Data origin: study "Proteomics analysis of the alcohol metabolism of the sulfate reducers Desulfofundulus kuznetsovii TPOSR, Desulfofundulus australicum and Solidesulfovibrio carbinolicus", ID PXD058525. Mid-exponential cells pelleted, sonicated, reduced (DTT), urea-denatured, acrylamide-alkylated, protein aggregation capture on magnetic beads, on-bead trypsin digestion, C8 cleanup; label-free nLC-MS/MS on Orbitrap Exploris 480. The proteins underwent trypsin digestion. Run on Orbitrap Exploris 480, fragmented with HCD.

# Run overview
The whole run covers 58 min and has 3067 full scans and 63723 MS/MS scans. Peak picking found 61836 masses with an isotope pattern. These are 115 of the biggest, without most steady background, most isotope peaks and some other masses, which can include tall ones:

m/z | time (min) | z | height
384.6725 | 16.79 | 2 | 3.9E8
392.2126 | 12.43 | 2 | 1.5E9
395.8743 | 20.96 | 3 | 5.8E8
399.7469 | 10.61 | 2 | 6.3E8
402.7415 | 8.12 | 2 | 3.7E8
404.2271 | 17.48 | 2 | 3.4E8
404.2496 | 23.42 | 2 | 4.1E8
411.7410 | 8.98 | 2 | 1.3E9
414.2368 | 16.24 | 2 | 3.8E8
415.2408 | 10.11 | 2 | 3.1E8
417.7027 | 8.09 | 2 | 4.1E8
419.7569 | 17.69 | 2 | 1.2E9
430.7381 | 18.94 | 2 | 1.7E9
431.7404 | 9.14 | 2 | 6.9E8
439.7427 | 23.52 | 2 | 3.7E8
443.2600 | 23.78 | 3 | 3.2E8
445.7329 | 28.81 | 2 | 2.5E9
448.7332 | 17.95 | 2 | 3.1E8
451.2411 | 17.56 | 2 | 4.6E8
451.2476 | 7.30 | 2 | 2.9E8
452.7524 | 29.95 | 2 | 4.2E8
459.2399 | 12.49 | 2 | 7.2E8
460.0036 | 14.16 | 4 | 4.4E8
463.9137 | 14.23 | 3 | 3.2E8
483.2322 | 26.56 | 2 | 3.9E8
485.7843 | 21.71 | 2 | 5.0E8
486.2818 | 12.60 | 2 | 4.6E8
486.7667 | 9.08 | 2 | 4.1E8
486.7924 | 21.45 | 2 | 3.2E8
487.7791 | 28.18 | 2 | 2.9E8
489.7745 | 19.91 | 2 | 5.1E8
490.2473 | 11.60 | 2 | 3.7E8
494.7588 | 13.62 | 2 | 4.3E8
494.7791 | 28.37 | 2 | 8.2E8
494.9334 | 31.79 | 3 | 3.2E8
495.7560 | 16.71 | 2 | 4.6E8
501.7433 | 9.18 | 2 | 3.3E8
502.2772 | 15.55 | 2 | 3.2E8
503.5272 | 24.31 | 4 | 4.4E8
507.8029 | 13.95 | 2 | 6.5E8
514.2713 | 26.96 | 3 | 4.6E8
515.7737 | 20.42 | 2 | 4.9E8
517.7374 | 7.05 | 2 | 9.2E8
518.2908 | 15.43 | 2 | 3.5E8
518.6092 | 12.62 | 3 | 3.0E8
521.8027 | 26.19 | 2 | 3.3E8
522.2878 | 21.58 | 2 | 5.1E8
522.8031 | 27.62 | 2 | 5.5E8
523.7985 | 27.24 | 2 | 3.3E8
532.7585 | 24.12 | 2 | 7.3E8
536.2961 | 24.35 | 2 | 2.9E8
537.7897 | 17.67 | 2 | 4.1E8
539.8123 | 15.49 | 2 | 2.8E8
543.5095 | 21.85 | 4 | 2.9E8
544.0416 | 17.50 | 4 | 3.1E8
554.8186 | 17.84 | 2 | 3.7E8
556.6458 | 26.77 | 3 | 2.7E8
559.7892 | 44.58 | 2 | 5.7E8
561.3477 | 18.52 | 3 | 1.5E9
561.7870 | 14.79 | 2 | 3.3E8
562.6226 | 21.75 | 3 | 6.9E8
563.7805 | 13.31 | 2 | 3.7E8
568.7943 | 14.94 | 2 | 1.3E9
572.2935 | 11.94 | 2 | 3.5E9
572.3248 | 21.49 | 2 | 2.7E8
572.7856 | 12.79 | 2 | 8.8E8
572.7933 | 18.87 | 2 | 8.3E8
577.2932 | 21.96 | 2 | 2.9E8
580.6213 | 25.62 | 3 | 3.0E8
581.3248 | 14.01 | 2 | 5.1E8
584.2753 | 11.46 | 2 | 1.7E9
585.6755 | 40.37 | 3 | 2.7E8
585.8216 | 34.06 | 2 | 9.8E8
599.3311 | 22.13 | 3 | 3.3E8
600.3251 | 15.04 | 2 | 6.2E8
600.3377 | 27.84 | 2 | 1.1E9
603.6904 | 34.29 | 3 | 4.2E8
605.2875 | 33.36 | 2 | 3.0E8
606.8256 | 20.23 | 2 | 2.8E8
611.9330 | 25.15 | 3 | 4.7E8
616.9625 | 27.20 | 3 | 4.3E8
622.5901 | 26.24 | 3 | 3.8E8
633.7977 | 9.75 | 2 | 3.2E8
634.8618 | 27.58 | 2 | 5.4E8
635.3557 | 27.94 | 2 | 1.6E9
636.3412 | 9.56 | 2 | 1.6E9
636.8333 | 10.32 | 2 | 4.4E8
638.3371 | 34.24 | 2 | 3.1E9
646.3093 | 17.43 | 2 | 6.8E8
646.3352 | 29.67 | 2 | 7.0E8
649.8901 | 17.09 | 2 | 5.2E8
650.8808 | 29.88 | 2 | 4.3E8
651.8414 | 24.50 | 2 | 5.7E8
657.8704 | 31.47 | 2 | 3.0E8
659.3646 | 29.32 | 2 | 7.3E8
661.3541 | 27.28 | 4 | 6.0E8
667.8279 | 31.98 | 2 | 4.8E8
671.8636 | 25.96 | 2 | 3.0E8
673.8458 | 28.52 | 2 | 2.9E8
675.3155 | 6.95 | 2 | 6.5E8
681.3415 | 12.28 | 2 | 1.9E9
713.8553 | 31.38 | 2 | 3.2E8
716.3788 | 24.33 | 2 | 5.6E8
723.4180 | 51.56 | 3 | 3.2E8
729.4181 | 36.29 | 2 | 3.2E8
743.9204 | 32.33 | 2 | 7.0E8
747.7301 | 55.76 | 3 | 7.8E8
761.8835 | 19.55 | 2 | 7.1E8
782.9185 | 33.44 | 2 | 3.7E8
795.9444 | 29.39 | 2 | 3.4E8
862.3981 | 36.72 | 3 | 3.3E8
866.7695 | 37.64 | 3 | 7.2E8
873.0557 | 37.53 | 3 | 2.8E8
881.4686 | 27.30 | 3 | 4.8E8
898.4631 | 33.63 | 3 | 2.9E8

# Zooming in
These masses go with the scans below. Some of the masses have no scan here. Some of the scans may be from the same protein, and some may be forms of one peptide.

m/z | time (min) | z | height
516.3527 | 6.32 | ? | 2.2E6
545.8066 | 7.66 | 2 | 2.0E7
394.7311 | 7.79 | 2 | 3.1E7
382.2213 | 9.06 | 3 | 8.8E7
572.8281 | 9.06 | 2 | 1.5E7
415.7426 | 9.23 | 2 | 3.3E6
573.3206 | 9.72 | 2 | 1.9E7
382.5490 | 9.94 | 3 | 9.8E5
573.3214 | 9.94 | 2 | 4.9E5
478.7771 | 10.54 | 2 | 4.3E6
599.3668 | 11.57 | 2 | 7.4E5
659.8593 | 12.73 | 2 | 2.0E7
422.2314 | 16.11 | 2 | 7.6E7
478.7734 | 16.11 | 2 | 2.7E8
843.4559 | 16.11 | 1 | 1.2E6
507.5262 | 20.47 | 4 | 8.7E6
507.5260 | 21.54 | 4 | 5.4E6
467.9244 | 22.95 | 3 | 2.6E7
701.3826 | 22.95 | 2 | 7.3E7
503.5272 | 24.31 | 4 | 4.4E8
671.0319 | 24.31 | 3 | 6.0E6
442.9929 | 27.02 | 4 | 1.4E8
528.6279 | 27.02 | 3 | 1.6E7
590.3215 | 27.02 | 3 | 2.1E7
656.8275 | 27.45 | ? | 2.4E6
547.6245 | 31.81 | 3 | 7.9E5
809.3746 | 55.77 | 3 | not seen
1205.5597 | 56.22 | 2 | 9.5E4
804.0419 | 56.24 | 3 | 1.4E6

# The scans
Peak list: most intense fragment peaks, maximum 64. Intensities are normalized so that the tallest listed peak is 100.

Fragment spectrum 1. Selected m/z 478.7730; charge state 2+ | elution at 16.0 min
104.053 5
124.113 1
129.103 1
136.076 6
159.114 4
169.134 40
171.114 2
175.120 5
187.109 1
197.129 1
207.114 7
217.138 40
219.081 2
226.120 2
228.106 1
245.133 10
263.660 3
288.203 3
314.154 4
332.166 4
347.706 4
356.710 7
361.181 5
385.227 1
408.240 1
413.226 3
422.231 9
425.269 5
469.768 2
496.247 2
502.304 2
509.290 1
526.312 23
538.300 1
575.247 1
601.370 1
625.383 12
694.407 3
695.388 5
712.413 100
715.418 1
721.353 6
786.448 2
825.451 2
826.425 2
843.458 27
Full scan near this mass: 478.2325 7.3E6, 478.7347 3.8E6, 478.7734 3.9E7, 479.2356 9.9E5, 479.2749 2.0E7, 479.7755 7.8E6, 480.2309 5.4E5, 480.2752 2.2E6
Best match: LMSVTHIR - 0.99
Annotation:
y1 175.120
y2 288.203
y4 526.312
y4++ 263.660
y5 625.383
y6 712.413
y6++ 356.710
y7 843.458
y7++ 422.231
b2 245.133
b3 332.166
y3-NH3 408.240
y4-NH3 509.290
y6-H2O 694.407
y6-NH3 695.388
y6-H2O++ 347.706
y7-H2O 825.451
y7-NH3 826.425
b3-H2O 314.154
b4-H2O 413.226
a2 217.138
parent-H2O++ 469.768
int(SV-CO) 159.114
int(SV) 187.109
int(MS) 219.081
imm M 104.053

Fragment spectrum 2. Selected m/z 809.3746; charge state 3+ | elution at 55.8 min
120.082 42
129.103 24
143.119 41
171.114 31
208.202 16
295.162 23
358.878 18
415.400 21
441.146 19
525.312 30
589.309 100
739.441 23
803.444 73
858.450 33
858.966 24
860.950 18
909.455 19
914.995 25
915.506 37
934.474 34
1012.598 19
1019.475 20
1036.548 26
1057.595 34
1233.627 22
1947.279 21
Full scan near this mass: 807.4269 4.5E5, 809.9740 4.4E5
Best match: AVMDEMFEYFQTMTLPAM[Oxidation]VR - 0.60 or anything else - 0.40
Annotation:
y5 589.309
y5++ 295.162
y7 803.444
y8 934.474
b2 171.114
y5-CH4SO 525.312
y7-CH4SO 739.441
a2 143.119
imm F 120.082

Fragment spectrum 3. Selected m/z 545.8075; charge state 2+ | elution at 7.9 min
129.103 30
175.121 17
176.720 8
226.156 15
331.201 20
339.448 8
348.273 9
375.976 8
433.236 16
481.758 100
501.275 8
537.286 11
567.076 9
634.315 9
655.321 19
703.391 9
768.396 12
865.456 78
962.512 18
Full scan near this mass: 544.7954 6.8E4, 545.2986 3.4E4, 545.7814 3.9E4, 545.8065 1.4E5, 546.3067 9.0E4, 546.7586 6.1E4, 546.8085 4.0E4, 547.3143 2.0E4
Best match: KPPIVEHDR - 0.99
Annotation:
y1 175.121
y5 655.321
y6 768.396
y7 865.456
y7++ 433.236
y8 962.512
y8++ 481.758
b2 226.156
parent-NH3++ 537.286

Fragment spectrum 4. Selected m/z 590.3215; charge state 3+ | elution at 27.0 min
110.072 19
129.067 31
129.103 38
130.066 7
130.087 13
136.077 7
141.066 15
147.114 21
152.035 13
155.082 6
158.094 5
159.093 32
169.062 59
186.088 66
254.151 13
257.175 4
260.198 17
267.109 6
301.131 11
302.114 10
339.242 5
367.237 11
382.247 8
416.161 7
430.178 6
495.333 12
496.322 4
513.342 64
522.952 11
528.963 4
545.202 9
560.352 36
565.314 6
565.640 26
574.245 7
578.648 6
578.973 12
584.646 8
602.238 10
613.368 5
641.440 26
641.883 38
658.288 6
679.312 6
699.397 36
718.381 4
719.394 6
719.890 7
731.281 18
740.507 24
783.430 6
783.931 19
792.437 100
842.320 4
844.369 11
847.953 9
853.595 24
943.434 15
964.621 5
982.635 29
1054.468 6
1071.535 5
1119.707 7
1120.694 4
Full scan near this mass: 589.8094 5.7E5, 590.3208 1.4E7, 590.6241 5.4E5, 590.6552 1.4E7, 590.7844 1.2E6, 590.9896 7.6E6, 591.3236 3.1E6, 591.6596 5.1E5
Best match: GQWDYHEIVKPGVLK - 0.99
Annotation:
y1 147.114
y2 260.198
y5 513.342
y5++ 257.175
y6 641.440
y7 740.507
y8 853.595
y9 982.635
y10++ 560.352
y11++ 641.883
y12++ 699.397
y13++ 792.437
b2 186.088
y1-H2O 129.103
y1-NH3 130.087
y9-H2O 964.621
y13-H2O++ 783.430
y13-NH3++ 783.931
y14-NH3++ 847.953
b2-NH3 169.062
a2 158.094
parent-NH3+++ 584.646
int(PG) 155.082
int(PGV) 254.151
int(HE) 267.109
int(YH) 301.131
int(WD) 302.114
int(PGVL) 367.237
int(VKPG) 382.247
int(DYH) 416.161
int(QWD) 430.178
int(DYHE) 545.202
int(WDYH) 602.238
imm H 110.072
imm Y 136.077
imm W 159.093

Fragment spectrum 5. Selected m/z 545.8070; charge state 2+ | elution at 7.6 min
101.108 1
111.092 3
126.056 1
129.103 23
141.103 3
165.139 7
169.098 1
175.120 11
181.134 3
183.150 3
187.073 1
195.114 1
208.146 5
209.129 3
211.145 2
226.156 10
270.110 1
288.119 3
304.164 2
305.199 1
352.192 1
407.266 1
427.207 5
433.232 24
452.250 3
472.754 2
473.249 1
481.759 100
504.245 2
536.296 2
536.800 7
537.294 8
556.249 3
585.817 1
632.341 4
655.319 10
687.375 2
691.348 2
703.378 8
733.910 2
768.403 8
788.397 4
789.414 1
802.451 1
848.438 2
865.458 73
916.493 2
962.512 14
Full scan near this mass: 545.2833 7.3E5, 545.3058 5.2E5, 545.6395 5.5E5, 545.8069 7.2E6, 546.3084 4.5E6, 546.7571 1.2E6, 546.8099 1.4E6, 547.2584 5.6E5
The same precursor as scan 3 and at about the same time. Recurring here: scan 3's b2, y1, y5, y6, y7, y7++, y8 and y8++.
Best match: KPPIVEHDR - 0.99
Annotation:
y1 175.120
y3 427.207
y4 556.249
y5 655.319
y6 768.403
y7 865.458
y7++ 433.232
y8 962.512
y8++ 481.759
b2 226.156
b8 916.493
y7-NH3 848.438
y8-H2O++ 472.754
y8-NH3++ 473.249
b2-H2O 208.146
b2-NH3 209.129
b3-H2O 305.199
a1 101.108
parent-H2O++ 536.800
parent-NH3++ 537.294
int(PI-CO) 183.150
int(PP) 195.114
int(PI) 211.145
int(PPIV) 407.266
int(PIVEHD) 691.348
Likely co-fragmented peptide: ADTVAKAEER (2+, m/z 545.28): b2 187.073, b3 288.119, y2 304.164, y4 504.245, y5 632.341, y6 703.378, y7 802.451

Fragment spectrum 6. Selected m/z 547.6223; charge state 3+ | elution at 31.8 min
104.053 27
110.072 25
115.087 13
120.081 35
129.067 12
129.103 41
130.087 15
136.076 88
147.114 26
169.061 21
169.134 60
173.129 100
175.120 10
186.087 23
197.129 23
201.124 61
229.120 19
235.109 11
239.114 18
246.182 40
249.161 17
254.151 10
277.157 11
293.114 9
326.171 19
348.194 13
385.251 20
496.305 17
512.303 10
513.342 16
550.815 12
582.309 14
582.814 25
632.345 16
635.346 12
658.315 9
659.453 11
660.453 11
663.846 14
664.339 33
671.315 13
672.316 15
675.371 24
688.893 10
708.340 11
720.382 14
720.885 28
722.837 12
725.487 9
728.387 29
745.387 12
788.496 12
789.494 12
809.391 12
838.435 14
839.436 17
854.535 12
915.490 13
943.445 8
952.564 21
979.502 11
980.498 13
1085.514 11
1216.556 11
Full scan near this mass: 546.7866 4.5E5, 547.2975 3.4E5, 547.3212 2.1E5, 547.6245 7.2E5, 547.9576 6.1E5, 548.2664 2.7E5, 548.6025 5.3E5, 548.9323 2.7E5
Against scan 4, this peptide measures about 128.10 Da lighter. Shared peaks include scan 4's b2. Moved by the same mass, divided by the ion's charge: scan 4's y5 to 385.251 (y4 here), y6 to 513.342 (y5 here), y8 to 725.487 (y7 here), y9 to 854.535 (y8 here), y10++ to 496.305 (y9++ here).
Best match: GQWDYHEIVKPGVL - 0.99
Annotation:
y4 385.251
y5 513.342
y7 725.487
y8 854.535
y9++ 496.305
y11++ 635.346
y12++ 728.387
b2 186.087
b2-NH3 169.061
int(PGV) 254.151
imm H 110.072
imm Y 136.076

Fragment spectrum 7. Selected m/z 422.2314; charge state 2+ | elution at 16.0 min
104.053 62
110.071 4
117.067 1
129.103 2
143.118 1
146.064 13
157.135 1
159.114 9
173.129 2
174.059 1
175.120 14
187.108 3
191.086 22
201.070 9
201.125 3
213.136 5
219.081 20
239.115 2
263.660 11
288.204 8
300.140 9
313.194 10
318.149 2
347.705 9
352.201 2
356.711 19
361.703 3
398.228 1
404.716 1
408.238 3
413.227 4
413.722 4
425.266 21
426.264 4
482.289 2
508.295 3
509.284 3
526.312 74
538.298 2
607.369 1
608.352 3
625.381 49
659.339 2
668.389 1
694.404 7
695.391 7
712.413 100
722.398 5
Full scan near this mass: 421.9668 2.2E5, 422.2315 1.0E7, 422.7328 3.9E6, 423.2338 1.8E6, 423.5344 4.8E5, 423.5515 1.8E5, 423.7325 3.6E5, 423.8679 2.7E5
Against scan 1, the neutral mass is about 113.08 Da lighter. The two peak together, so the shorter may have broken off the longer in the ion source. Shared peaks include that scan's y1, y2, y4, y4++, y5, y6 and y6++. Moved by the same mass: scan 1's b3 to 219.081 (b2 here).
Best match: MSVTHIR - 0.99
Annotation:
y1 175.120
y2 288.204
y3 425.266
y4 526.312
y4++ 263.660
y5 625.381
y5++ 313.194
y6 712.413
y6++ 356.711
b2 219.081
b3 318.149
y3-NH3 408.238
y4-NH3 509.284
y5-H2O 607.369
y5-NH3 608.352
y6-H2O 694.404
y6-NH3 695.391
y6-H2O++ 347.705
b2-H2O 201.070
b3-H2O 300.140
a2 191.086
parent-H2O++ 413.227
parent-NH3++ 413.722
int(SV-CO) 159.114
int(VT-CO) 173.129
int(SV) 187.108
int(VT) 201.125
int(TH) 239.115
int(THI) 352.201
imm M 104.053
imm H 110.071

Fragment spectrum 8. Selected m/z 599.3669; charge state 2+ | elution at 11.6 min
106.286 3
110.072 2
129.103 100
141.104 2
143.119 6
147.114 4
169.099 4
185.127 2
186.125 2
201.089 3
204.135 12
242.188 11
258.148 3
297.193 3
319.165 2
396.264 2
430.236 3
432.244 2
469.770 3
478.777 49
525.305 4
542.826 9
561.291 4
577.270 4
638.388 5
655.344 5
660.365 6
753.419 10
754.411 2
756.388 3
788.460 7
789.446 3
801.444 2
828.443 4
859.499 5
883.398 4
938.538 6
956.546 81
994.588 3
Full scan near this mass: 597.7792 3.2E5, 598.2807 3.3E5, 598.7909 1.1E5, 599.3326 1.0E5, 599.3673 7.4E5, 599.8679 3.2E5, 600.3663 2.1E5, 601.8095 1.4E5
Best match: IKPAKVEIDGK - 0.99
Annotation:
y1 147.114
y2 204.135
y3 319.165
y4 432.244
y5 561.291
y6 660.365
y7 788.460
y8 859.499
y9 956.546
y9++ 478.777
y10++ 542.826
b2 242.188
b9 994.588
y1-H2O 129.103
y2-H2O 186.125
y9-H2O 938.538
y9-H2O++ 469.770
int(PA-CO) 141.104
int(PA) 169.099
int(KPA) 297.193
int(PAKV) 396.264
int(PAKVE) 525.305
int(PAKVEI) 638.388

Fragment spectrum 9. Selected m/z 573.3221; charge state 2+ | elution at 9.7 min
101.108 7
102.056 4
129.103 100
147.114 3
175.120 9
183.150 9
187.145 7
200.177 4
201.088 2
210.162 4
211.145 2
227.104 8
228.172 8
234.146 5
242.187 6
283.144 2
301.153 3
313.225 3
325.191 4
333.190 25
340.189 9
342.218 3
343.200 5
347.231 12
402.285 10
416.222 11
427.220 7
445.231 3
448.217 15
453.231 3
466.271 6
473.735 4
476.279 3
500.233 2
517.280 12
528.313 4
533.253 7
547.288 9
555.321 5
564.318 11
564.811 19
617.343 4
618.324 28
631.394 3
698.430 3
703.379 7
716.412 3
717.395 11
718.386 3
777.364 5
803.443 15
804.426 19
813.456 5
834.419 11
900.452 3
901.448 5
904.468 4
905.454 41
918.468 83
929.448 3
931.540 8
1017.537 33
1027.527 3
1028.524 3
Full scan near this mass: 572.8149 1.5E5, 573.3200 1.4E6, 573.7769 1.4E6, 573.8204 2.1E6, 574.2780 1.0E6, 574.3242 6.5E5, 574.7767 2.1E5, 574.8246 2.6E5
Best match: KVNSVAVN[Deamidated]ASR - 0.99
Annotation:
y1 175.120
y3 333.190
y4 448.217
y5 547.288
y6 618.324
y7 717.395
y8 804.426
y9 918.468
y10 1017.537
b2 228.172
b3 342.218
b5 528.313
b7 698.430
b8 813.456
y6-NH3++ 301.153
y9-H2O 900.452
y9-NH3 901.448
b2-H2O 210.162
b2-NH3 211.145
b3-NH3 325.191
a1 101.108
a2 200.177
parent-H2O++ 564.318
parent-NH3++ 564.811

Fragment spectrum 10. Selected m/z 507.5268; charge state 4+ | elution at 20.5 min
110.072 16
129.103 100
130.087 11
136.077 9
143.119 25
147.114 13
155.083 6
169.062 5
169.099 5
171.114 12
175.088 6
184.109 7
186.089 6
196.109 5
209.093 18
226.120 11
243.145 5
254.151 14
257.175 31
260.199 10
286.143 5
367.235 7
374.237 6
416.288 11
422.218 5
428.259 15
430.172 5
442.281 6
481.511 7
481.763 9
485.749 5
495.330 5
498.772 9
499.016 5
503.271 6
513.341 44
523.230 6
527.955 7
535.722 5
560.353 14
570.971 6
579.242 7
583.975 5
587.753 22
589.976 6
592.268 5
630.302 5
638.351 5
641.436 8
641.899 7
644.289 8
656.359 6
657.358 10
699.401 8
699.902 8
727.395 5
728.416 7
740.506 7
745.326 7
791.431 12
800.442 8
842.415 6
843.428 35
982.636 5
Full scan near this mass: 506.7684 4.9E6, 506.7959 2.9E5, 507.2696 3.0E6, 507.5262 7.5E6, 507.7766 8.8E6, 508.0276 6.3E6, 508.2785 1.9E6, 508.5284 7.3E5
Against scan 4, this peptide measures about 258.14 Da heavier. Recurring here: that scan's y2, y5, y5++, y6, y7, y9, y10++ and y12++.
Best match: NKGQW[Oxidation]DYHEIVKPGVLK - 0.90
Annotation:
y1 147.114
y2 260.199
y4 416.288
y5 513.341
y5++ 257.175
y6 641.436
y7 740.506
y9 982.636
y10++ 560.353
y11+++ 428.259
y12++ 699.401
y13++ 800.442
y16+++ 638.351
b2 243.145
b5 630.302
b6 745.326
b8++ 523.230
b9++ 587.753
b10++ 644.289
b15+++ 589.976
y1-H2O 129.103
y1-NH3 130.087
y13-H2O++ 791.431
b2-NH3 226.120
b9-NH3++ 579.242
parent-NH3++++ 503.271
int(PG) 155.083
int(GQ) 186.089
int(PGV) 254.151
int(PGVL) 367.235
int(YHE) 430.172
imm H 110.072
imm Y 136.077
y12++ isotope 699.902

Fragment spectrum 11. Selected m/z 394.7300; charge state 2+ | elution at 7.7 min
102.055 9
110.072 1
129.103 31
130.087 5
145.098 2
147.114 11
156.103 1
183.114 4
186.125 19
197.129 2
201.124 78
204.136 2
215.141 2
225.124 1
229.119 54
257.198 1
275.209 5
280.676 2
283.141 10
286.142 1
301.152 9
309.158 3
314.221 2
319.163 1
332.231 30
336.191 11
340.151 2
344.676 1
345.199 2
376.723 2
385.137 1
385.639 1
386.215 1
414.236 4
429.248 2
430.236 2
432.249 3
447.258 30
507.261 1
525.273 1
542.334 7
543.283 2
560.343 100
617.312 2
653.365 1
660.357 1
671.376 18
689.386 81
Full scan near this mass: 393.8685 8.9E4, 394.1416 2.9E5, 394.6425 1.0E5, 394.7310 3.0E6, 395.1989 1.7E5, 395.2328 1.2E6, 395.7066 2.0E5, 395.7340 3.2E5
Best match: VEIDGKK - 0.99
Annotation:
y1 147.114
y2 275.209
y3 332.231
y4 447.258
y5 560.343
y5++ 280.676
y6 689.386
y6++ 345.199
b2 229.119
y1-H2O 129.103
y1-NH3 130.087
y2-H2O 257.198
y3-H2O 314.221
y4-H2O 429.248
y4-NH3 430.236
y5-H2O 542.334
y6-H2O 671.376
y6-H2O++ 336.191
a2 201.124
parent-NH3++ 386.215
int(GK) 186.125
int(IDG) 286.142
int(DGK) 301.152
int(IDGK) 414.236
imm E 102.055

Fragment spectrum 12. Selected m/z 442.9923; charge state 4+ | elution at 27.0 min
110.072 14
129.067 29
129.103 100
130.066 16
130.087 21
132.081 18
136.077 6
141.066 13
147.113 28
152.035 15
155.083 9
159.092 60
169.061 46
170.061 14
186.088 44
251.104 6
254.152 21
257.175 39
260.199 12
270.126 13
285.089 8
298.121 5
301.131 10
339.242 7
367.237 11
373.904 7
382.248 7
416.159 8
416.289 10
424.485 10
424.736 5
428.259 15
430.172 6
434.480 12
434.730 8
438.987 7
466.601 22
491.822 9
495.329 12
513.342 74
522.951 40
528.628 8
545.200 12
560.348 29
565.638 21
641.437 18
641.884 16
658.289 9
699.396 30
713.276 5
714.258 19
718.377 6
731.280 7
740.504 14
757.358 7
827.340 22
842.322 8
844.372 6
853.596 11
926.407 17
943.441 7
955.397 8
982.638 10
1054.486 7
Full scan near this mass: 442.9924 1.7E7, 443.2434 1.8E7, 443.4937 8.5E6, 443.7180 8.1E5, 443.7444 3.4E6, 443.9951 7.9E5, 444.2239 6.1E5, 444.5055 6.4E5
Same neutral mass as scan 4, in a different charge state and at about the same time. Shared peaks include that scan's y5++, y6, y7, y8, y9, y10++, y11++ and y12++.
Best match: GQWDYHEIVKPGVLK - 0.99
Annotation:
y1 147.113
y2 260.199
y4 416.289
y5 513.342
y5++ 257.175
y6 641.437
y7 740.504
y8 853.596
y9 982.638
y9++ 491.822
y10++ 560.348
y10+++ 373.904
y11++ 641.884
y11+++ 428.259
y12++ 699.396
y12+++ 466.601
y13+++ 528.628
b2 186.088
y1-H2O 129.103
y1-NH3 130.087
b2-NH3 169.061
int(PG) 155.083
int(PGV) 254.152
int(YH) 301.131
int(PGVL) 367.237
int(VKPG) 382.248
int(DYH) 416.159
int(QWD) 430.172
int(DYHE) 545.200
imm H 110.072
imm Y 136.077
imm W 159.092

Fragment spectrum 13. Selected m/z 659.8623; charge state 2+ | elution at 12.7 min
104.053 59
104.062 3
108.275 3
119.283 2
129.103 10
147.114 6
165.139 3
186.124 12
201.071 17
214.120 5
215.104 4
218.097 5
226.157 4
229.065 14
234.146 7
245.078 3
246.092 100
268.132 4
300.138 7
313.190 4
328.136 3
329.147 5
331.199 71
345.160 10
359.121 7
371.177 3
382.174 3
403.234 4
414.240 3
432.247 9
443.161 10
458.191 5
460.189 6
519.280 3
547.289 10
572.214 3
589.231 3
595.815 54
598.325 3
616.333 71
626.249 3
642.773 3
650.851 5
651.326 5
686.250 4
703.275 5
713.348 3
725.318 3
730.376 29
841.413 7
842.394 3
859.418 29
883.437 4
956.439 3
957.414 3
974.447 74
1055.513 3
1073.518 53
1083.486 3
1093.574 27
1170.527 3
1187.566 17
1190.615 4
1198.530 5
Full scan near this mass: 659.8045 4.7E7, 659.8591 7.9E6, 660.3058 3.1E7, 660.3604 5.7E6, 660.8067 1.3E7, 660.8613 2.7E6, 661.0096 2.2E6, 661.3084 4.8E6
Best match: KPPIVEHDRLD - 0.30 or anything else - 0.70
Annotation:
y3 403.234
y7 883.437
y9 1093.574
y9++ 547.289
y10 1190.615
y10++ 595.815
b2 226.157
parent-H2O++ 650.851

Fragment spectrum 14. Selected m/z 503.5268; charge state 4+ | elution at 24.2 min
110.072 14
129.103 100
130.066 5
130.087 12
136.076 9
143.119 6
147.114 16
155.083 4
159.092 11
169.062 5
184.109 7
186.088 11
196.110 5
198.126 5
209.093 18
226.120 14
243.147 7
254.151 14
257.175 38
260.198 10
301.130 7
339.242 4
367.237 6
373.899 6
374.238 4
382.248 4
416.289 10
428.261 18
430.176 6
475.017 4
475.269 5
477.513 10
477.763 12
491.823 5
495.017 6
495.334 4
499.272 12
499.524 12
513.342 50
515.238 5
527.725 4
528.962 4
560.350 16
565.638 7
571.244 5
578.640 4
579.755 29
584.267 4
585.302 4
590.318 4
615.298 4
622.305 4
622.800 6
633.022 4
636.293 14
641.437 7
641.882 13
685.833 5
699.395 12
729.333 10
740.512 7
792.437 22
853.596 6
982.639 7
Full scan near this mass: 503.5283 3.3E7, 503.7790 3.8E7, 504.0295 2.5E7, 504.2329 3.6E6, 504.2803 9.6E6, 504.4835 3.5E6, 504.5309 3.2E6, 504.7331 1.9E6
Against scan 10, the neutral mass is about 16.00 Da lighter. The peaks in common include that scan's y5, y5++, y6, y7, y9, y10++, y11+++ and y12++. Moved by the same mass, divided by the ion's charge: scan 10's b6 to 729.333, b8++ to 515.238, b9++ to 579.755, b10++ to 636.293, y13++ to 792.437.
Best match: NKGQWDYHEIVKPGVLK - 0.99
Annotation:
y1 147.114
y2 260.198
y4 416.289
y5 513.342
y5++ 257.175
y6 641.437
y7 740.512
y8 853.596
y9 982.639
y9++ 491.823
y10++ 560.350
y10+++ 373.899
y11++ 641.882
y11+++ 428.261
y12++ 699.395
y13++ 792.437
y15+++ 590.318
y16+++ 633.022
y16++++ 475.017
b2 243.147
b6 729.333
b8++ 515.238
b9++ 579.755
b10++ 636.293
b11++ 685.833
y1-H2O 129.103
y1-NH3 130.087
b2-NH3 226.120
b9-NH3++ 571.244
parent-NH3++++ 499.272
int(PG) 155.083
int(GQ) 186.088
int(PGV) 254.151
int(YH) 301.130
int(PGVL) 367.237
int(VKPG) 382.248
int(QWD) 430.176
imm H 110.072
imm Y 136.076
imm W 159.092
y16++++ isotope 475.269
parent-NH3++++ isotope 499.524

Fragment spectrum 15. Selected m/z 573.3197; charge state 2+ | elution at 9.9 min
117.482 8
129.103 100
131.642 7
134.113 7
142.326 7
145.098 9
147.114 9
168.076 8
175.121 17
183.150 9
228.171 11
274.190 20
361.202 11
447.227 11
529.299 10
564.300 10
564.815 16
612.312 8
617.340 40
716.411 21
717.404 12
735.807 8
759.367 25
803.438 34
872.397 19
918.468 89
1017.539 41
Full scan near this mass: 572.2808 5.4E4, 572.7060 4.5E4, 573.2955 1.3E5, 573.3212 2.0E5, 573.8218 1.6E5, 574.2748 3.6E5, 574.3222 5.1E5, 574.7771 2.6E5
The same precursor as scan 9 and at about the same time. A modification may sit on another residue here, which would move the fragments between the two sites. The peaks in common include scan 9's b2, y1, y9 and y10.
Best match: KVN[Deamidated]SVAVNASR - 0.99
Annotation:
y1 175.121
y4 447.227
y6 617.340
y7 716.411
y8 803.438
y9 918.468
y10 1017.539
b2 228.171
b5 529.299
parent-NH3++ 564.815

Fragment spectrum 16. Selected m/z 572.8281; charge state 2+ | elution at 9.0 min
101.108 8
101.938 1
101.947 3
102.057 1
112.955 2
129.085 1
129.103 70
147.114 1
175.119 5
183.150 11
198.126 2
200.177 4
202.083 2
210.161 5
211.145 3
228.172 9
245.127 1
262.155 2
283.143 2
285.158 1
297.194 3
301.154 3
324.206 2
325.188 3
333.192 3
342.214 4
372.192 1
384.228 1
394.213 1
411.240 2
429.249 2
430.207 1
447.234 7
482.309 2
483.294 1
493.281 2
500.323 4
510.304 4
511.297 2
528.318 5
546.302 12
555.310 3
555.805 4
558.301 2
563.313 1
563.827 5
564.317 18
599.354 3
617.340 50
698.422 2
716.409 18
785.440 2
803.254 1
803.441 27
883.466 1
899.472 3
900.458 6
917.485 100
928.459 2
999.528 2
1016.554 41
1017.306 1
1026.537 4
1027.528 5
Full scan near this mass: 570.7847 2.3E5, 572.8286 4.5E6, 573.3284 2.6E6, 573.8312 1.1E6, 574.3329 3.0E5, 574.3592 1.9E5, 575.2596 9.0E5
Against scan 15, the neutral mass is about 0.98 Da lighter. Shared peaks include scan 15's b2, y1, y4, y6, y7 and y8. Moved by the same mass: scan 15's b5 to 528.318, y9 to 917.485, y10 to 1016.554.
Best match: KVNSVAVNASR - 0.99
Annotation:
y1 175.119
y2 262.155
y3 333.192
y4 447.234
y5 546.302
y6 617.340
y7 716.409
y8 803.441
y9 917.485
y10 1016.554
b2 228.172
b3 342.214
b4 429.249
b5 528.318
b6 599.354
b7 698.422
y2-NH3 245.127
y4-NH3 430.207
y9-H2O 899.472
y9-NH3 900.458
y10-NH3 999.528
b2-H2O 210.161
b2-NH3 211.145
b3-H2O 324.206
b3-NH3 325.188
b4-H2O 411.240
b5-H2O 510.304
a1 101.108
a2 200.177
a5 500.323
parent-H2O++ 563.827
parent-NH3++ 564.317
int(NS) 202.083
int(VNS-H2O) 283.143
int(AVN) 285.158
int(VNS) 301.154
int(NSVA) 372.192
int(VAVN) 384.228

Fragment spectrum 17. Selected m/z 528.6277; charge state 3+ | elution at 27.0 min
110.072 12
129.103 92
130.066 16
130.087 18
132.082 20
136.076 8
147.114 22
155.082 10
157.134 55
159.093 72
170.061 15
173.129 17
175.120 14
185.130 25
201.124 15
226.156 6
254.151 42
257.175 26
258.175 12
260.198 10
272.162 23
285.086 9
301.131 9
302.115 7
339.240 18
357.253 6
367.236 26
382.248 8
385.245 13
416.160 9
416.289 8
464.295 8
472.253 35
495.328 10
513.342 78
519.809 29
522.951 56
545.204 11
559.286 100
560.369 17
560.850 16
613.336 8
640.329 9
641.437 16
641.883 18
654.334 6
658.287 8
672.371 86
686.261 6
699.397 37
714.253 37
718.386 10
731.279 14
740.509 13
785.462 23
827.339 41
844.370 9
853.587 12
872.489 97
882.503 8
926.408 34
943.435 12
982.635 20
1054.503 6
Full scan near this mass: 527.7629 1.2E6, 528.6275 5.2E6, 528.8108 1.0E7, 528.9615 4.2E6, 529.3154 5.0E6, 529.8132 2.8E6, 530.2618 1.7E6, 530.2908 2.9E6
Relative to scan 12, this peptide measures about 185.08 Da lighter. The two peak together, so the shorter may have broken off the longer in the ion source. Recurring here: that scan's y5, y5++, y6, y7, y8, y9, y11++ and y12++.
Best match: WDYHEIVKPGVLK - 0.99
Annotation:
y1 147.114
y2 260.198
y4 416.289
y5 513.342
y5++ 257.175
y6 641.437
y7 740.509
y8 853.587
y9 982.635
y11++ 641.883
y12++ 699.397
b2 302.115
b5 731.279
b6 844.370
b7 943.435
y1-H2O 129.103
y1-NH3 130.087
b8-NH3 1054.503
b11-NH3++ 654.334
parent-NH3+++ 522.951
int(PGV) 254.151
int(PGVL) 367.236
int(VKPG) 382.248
int(DYH) 416.160
int(DYHE) 545.204
imm H 110.072
imm Y 136.076
imm W 159.093

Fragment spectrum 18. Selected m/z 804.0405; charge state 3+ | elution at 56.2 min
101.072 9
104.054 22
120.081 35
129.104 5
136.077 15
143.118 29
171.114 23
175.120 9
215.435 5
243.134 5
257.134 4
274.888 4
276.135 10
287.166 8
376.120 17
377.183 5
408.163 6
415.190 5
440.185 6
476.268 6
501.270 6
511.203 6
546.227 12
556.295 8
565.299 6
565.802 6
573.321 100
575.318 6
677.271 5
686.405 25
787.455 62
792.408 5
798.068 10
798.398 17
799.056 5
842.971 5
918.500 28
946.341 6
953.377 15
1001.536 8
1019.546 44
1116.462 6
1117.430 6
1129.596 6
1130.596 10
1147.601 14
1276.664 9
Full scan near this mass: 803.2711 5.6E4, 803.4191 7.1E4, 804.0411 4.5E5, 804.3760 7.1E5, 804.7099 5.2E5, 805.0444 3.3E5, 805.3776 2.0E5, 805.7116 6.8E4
Best match: AVMDEMFEYFQTMTLPAMVR - 0.99
Annotation:
y1 175.120
y4 476.268
y5 573.321
y5++ 287.166
y6 686.405
y7 787.455
y8 918.500
y9 1019.546
y10 1147.601
b2 171.114
b5 546.227
b6 677.271
b8 953.377
y5-NH3 556.295
y9-H2O 1001.536
y9-H2O++ 501.270
y10-H2O 1129.596
y10-H2O++ 565.299
y11-H2O 1276.664
a2 143.118
int(FQ) 276.135
int(MDE) 376.120
int(FQT) 377.183
int(EMF) 408.163
int(FEY) 440.185
imm Q 101.072
imm M 104.054
imm F 120.081
imm Y 136.077
y10-H2O++ isotope 565.802

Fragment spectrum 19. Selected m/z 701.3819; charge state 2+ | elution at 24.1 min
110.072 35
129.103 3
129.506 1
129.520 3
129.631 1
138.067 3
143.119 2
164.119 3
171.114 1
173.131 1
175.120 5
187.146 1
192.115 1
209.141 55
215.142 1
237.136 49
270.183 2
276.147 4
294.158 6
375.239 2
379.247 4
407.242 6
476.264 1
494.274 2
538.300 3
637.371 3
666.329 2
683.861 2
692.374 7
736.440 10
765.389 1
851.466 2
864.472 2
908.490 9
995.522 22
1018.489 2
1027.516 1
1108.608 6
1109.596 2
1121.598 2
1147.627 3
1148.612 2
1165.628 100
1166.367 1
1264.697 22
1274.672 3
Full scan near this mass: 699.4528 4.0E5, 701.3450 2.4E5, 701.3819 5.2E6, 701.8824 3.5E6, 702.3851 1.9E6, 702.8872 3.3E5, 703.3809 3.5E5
Best match: HVGLSGDVVYTVR - 0.99
Annotation:
y1 175.120
y3 375.239
y4 538.300
y5 637.371
y6 736.440
y7 851.466
y8 908.490
y9 995.522
y10 1108.608
y11 1165.628
y12 1264.697
b2 237.136
b3 294.158
b4 407.242
b5 494.274
b7 666.329
b8 765.389
b9 864.472
b10 1027.516
y11-H2O 1147.627
y11-NH3 1148.612
b5-H2O 476.264
a2 209.141
a4 379.247
parent-H2O++ 692.374
int(GL-CO) 143.119
int(GL) 171.114
int(VGL) 270.183
imm H 110.072

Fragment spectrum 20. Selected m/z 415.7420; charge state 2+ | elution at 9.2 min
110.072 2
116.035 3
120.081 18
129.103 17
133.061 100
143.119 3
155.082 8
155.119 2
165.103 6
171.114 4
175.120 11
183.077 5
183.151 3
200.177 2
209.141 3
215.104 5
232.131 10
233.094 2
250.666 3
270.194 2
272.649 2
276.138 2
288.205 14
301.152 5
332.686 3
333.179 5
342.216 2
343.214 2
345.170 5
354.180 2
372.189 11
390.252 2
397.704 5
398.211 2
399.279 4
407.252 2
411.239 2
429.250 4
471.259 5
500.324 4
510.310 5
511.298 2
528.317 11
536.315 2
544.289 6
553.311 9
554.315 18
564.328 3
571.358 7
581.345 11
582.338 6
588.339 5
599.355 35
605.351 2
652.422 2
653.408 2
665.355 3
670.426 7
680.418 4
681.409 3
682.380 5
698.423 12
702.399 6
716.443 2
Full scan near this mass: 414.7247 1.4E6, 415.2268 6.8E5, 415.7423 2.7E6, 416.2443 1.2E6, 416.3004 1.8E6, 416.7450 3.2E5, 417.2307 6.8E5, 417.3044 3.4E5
Against scan 16, the neutral mass is about 314.17 Da lighter. The peaks in common include scan 16's b3, b4, b5, b6 and b7. Moved by the same mass: that scan's y4 to 133.061 (y1 here), y5 to 232.131 (y2 here).
Best match: KVNSVAVN - 0.98
Annotation:
y1 133.061
y2 232.131
b3 342.216
b4 429.250
b5 528.317
b6 599.355
b7 698.423
y1-NH3 116.035
y2-NH3 215.104
y5-H2O 471.259
b4-H2O 411.239
b5-H2O 510.310
b6-H2O 581.345
b7-H2O 680.418
a2 200.177
a5 500.324
a6 571.358
a7 670.426
int(VA-CO) 143.119
int(VA) 171.114
int(VNS) 301.152
int(NSVA) 372.189

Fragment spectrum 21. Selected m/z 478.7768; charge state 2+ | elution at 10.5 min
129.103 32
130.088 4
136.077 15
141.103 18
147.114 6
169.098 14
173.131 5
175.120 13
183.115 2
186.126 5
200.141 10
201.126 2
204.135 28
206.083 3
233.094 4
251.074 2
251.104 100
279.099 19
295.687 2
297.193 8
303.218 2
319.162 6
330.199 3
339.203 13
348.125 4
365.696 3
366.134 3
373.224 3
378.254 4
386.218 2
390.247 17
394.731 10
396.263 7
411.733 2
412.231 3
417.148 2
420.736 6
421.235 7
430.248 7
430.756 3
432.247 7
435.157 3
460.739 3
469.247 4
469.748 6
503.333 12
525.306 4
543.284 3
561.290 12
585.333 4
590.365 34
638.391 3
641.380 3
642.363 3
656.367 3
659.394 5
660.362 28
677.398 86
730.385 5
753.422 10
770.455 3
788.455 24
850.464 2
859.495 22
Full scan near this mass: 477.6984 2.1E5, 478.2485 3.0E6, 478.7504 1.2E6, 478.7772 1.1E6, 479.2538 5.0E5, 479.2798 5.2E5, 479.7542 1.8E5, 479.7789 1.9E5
Relative to scan 8, the neutral mass is about 241.18 Da lighter. Shared peaks include that scan's y1, y2, y3, y4, y5, y6, y7 and y8. Moved by the same mass: scan 8's b9 to 753.422 (b7 here).
Best match: PAKVEIDGK - 0.99
Annotation:
y1 147.114
y2 204.135
y3 319.162
y4 432.247
y5 561.290
y6 660.362
y7 788.455
y7++ 394.731
y8 859.495
y8++ 430.248
b2 169.098
b3 297.193
b4 396.263
b5 525.306
b6 638.391
b7 753.422
y1-H2O 129.103
y1-NH3 130.088
y2-H2O 186.126
y5-H2O 543.284
y7-NH3++ 386.218
b4-H2O 378.254
a2 141.103

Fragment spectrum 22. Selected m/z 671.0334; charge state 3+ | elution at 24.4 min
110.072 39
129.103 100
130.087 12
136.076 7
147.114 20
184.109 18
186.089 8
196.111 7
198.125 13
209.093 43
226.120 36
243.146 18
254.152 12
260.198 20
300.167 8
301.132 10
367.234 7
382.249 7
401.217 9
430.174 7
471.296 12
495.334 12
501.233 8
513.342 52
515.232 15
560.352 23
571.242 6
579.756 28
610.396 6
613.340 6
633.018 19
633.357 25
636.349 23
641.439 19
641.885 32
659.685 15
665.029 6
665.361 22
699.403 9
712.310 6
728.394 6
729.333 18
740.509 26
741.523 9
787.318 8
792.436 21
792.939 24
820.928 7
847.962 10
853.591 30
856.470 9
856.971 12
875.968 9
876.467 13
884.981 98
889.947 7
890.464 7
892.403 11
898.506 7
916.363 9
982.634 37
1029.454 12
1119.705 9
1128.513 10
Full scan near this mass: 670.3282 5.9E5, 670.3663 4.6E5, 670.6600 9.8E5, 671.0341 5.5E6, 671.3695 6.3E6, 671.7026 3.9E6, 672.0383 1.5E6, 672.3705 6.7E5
Same neutral mass as scan 14, at another charge and at about the same time. Recurring here: scan 14's y7, y8, y9, y10++, y11++, y12++, y13++ and y16+++.
Best match: NKGQWDYHEIVKPGVLK - 0.99
Annotation:
y1 147.114
y2 260.198
y5 513.342
y6 641.439
y7 740.509
y8 853.591
y9 982.634
y10 1119.705
y10++ 560.352
y11++ 641.885
y12++ 699.403
y13++ 792.436
y14++ 856.470
y15++ 884.981
y16+++ 633.018
b2 243.146
b3 300.167
b6 729.333
b7 892.403
b8 1029.454
b8++ 515.232
b9++ 579.756
y1-H2O 129.103
y1-NH3 130.087
y14-NH3++ 847.962
y15-H2O++ 875.968
y15-NH3++ 876.467
b2-NH3 226.120
b6-NH3 712.310
b9-NH3++ 571.242
parent-H2O+++ 665.029
parent-NH3+++ 665.361
int(GQ) 186.089
int(PGV) 254.152
int(YH) 301.132
int(PGVL) 367.234
int(VKPG) 382.249
int(QWD) 430.174
imm H 110.072
imm Y 136.076
y16+++ isotope 633.357
y13++ isotope 792.939
y14++ isotope 856.971

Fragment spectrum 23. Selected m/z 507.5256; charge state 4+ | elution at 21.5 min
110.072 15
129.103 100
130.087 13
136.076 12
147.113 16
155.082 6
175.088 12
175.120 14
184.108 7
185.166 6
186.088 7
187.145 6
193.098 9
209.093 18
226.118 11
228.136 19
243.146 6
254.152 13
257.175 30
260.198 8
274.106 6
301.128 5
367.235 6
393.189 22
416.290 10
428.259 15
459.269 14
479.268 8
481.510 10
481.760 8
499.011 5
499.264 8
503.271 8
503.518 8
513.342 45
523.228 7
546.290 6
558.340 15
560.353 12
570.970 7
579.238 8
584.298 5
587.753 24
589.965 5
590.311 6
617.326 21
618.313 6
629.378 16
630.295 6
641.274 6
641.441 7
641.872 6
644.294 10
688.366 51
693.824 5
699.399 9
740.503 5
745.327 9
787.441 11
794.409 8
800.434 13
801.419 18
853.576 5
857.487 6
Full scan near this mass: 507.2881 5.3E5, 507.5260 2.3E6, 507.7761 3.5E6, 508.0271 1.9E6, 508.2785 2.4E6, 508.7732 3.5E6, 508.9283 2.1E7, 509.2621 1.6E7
The same precursor as scan 10. Shared peaks include scan 10's y5, y5++, y6, y7, y10++, y11+++, y12++ and y13++.
Best match: NKGQW[Oxidation]DYHEIVKPGVLK - 0.90
Annotation:
y1 147.113
y2 260.198
y4 416.290
y5 513.342
y5++ 257.175
y6 641.441
y7 740.503
y8 853.576
y10++ 560.353
y11++ 641.872
y11+++ 428.259
y12++ 699.399
y13++ 800.434
b2 243.146
b5 630.295
b6 745.327
b8++ 523.228
b9++ 587.753
b10++ 644.294
b11++ 693.824
b15+++ 589.965
y1-H2O 129.103
y1-NH3 130.087
b2-NH3 226.118
b9-NH3++ 579.238
parent-NH3++++ 503.271
int(PGV) 254.152
int(PGVL) 367.235
imm H 110.072
imm Y 136.076
parent-NH3++++ isotope 503.518

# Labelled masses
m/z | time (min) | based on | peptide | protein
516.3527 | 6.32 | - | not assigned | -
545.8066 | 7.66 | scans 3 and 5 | KPPIVEHDR | dsrB
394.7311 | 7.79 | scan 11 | VEIDGKK | dsrB
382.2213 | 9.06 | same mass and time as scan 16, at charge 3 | KVNSVAVNASR | dsrB
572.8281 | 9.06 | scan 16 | KVNSVAVNASR | dsrB
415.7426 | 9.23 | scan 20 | KVNSVAVN | dsrB
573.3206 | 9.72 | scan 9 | KVNSVAVN[Deamidated]ASR | dsrB
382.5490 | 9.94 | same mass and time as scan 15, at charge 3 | KVN[Deamidated]SVAVNASR | dsrB
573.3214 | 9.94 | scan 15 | KVN[Deamidated]SVAVNASR | dsrB
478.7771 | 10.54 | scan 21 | PAKVEIDGK | dsrB
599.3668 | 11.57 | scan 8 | IKPAKVEIDGK | dsrB
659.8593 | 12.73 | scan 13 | KPPIVEHDRLD (only a guess) | dsrB, if the peptide is right
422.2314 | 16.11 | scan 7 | MSVTHIR | dsrB
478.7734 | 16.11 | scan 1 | LMSVTHIR | dsrB
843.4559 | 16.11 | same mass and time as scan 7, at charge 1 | MSVTHIR | dsrB
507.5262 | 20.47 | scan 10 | NKGQW[Oxidation]DYHEIVKPGVLK | dsrB
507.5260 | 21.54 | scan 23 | NKGQW[Oxidation]DYHEIVKPGVLK | dsrB
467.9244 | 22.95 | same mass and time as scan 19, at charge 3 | HVGLSGDVVYTVR | dsrB
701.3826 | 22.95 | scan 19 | HVGLSGDVVYTVR | dsrB
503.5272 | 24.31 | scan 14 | NKGQWDYHEIVKPGVLK | dsrB
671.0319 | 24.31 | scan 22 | NKGQWDYHEIVKPGVLK | dsrB
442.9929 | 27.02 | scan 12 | GQWDYHEIVKPGVLK | dsrB
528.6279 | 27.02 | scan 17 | WDYHEIVKPGVLK | dsrB
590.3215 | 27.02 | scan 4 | GQWDYHEIVKPGVLK | dsrB
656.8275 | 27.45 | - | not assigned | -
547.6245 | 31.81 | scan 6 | GQWDYHEIVKPGVL | dsrB
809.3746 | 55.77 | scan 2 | AVMDEMFEYFQTMTLPAM[Oxidation]VR (uncertain) | dsrB, if the peptide is right
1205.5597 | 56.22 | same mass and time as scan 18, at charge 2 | AVMDEMFEYFQTMTLPAMVR | dsrB
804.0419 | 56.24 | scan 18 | AVMDEMFEYFQTMTLPAMVR | dsrB

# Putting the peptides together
- Scans 1, 3, 4, 5, 6, 7, 8, 9, 10, 11, 12, 14, 15, 16, 17, 18, 19, 20, 21, 22 and 23: 14 peptides of Dissimilatory-type sulfite reductase subunit beta (dsrB, A0A4P6HUH6, Solidesulfovibrio carbinolicus). These scans cover residues 37-66, 72-79, 164-183, 209-217 and 236-257 of its 387 residues. Scans 2 and 13 may belong here too.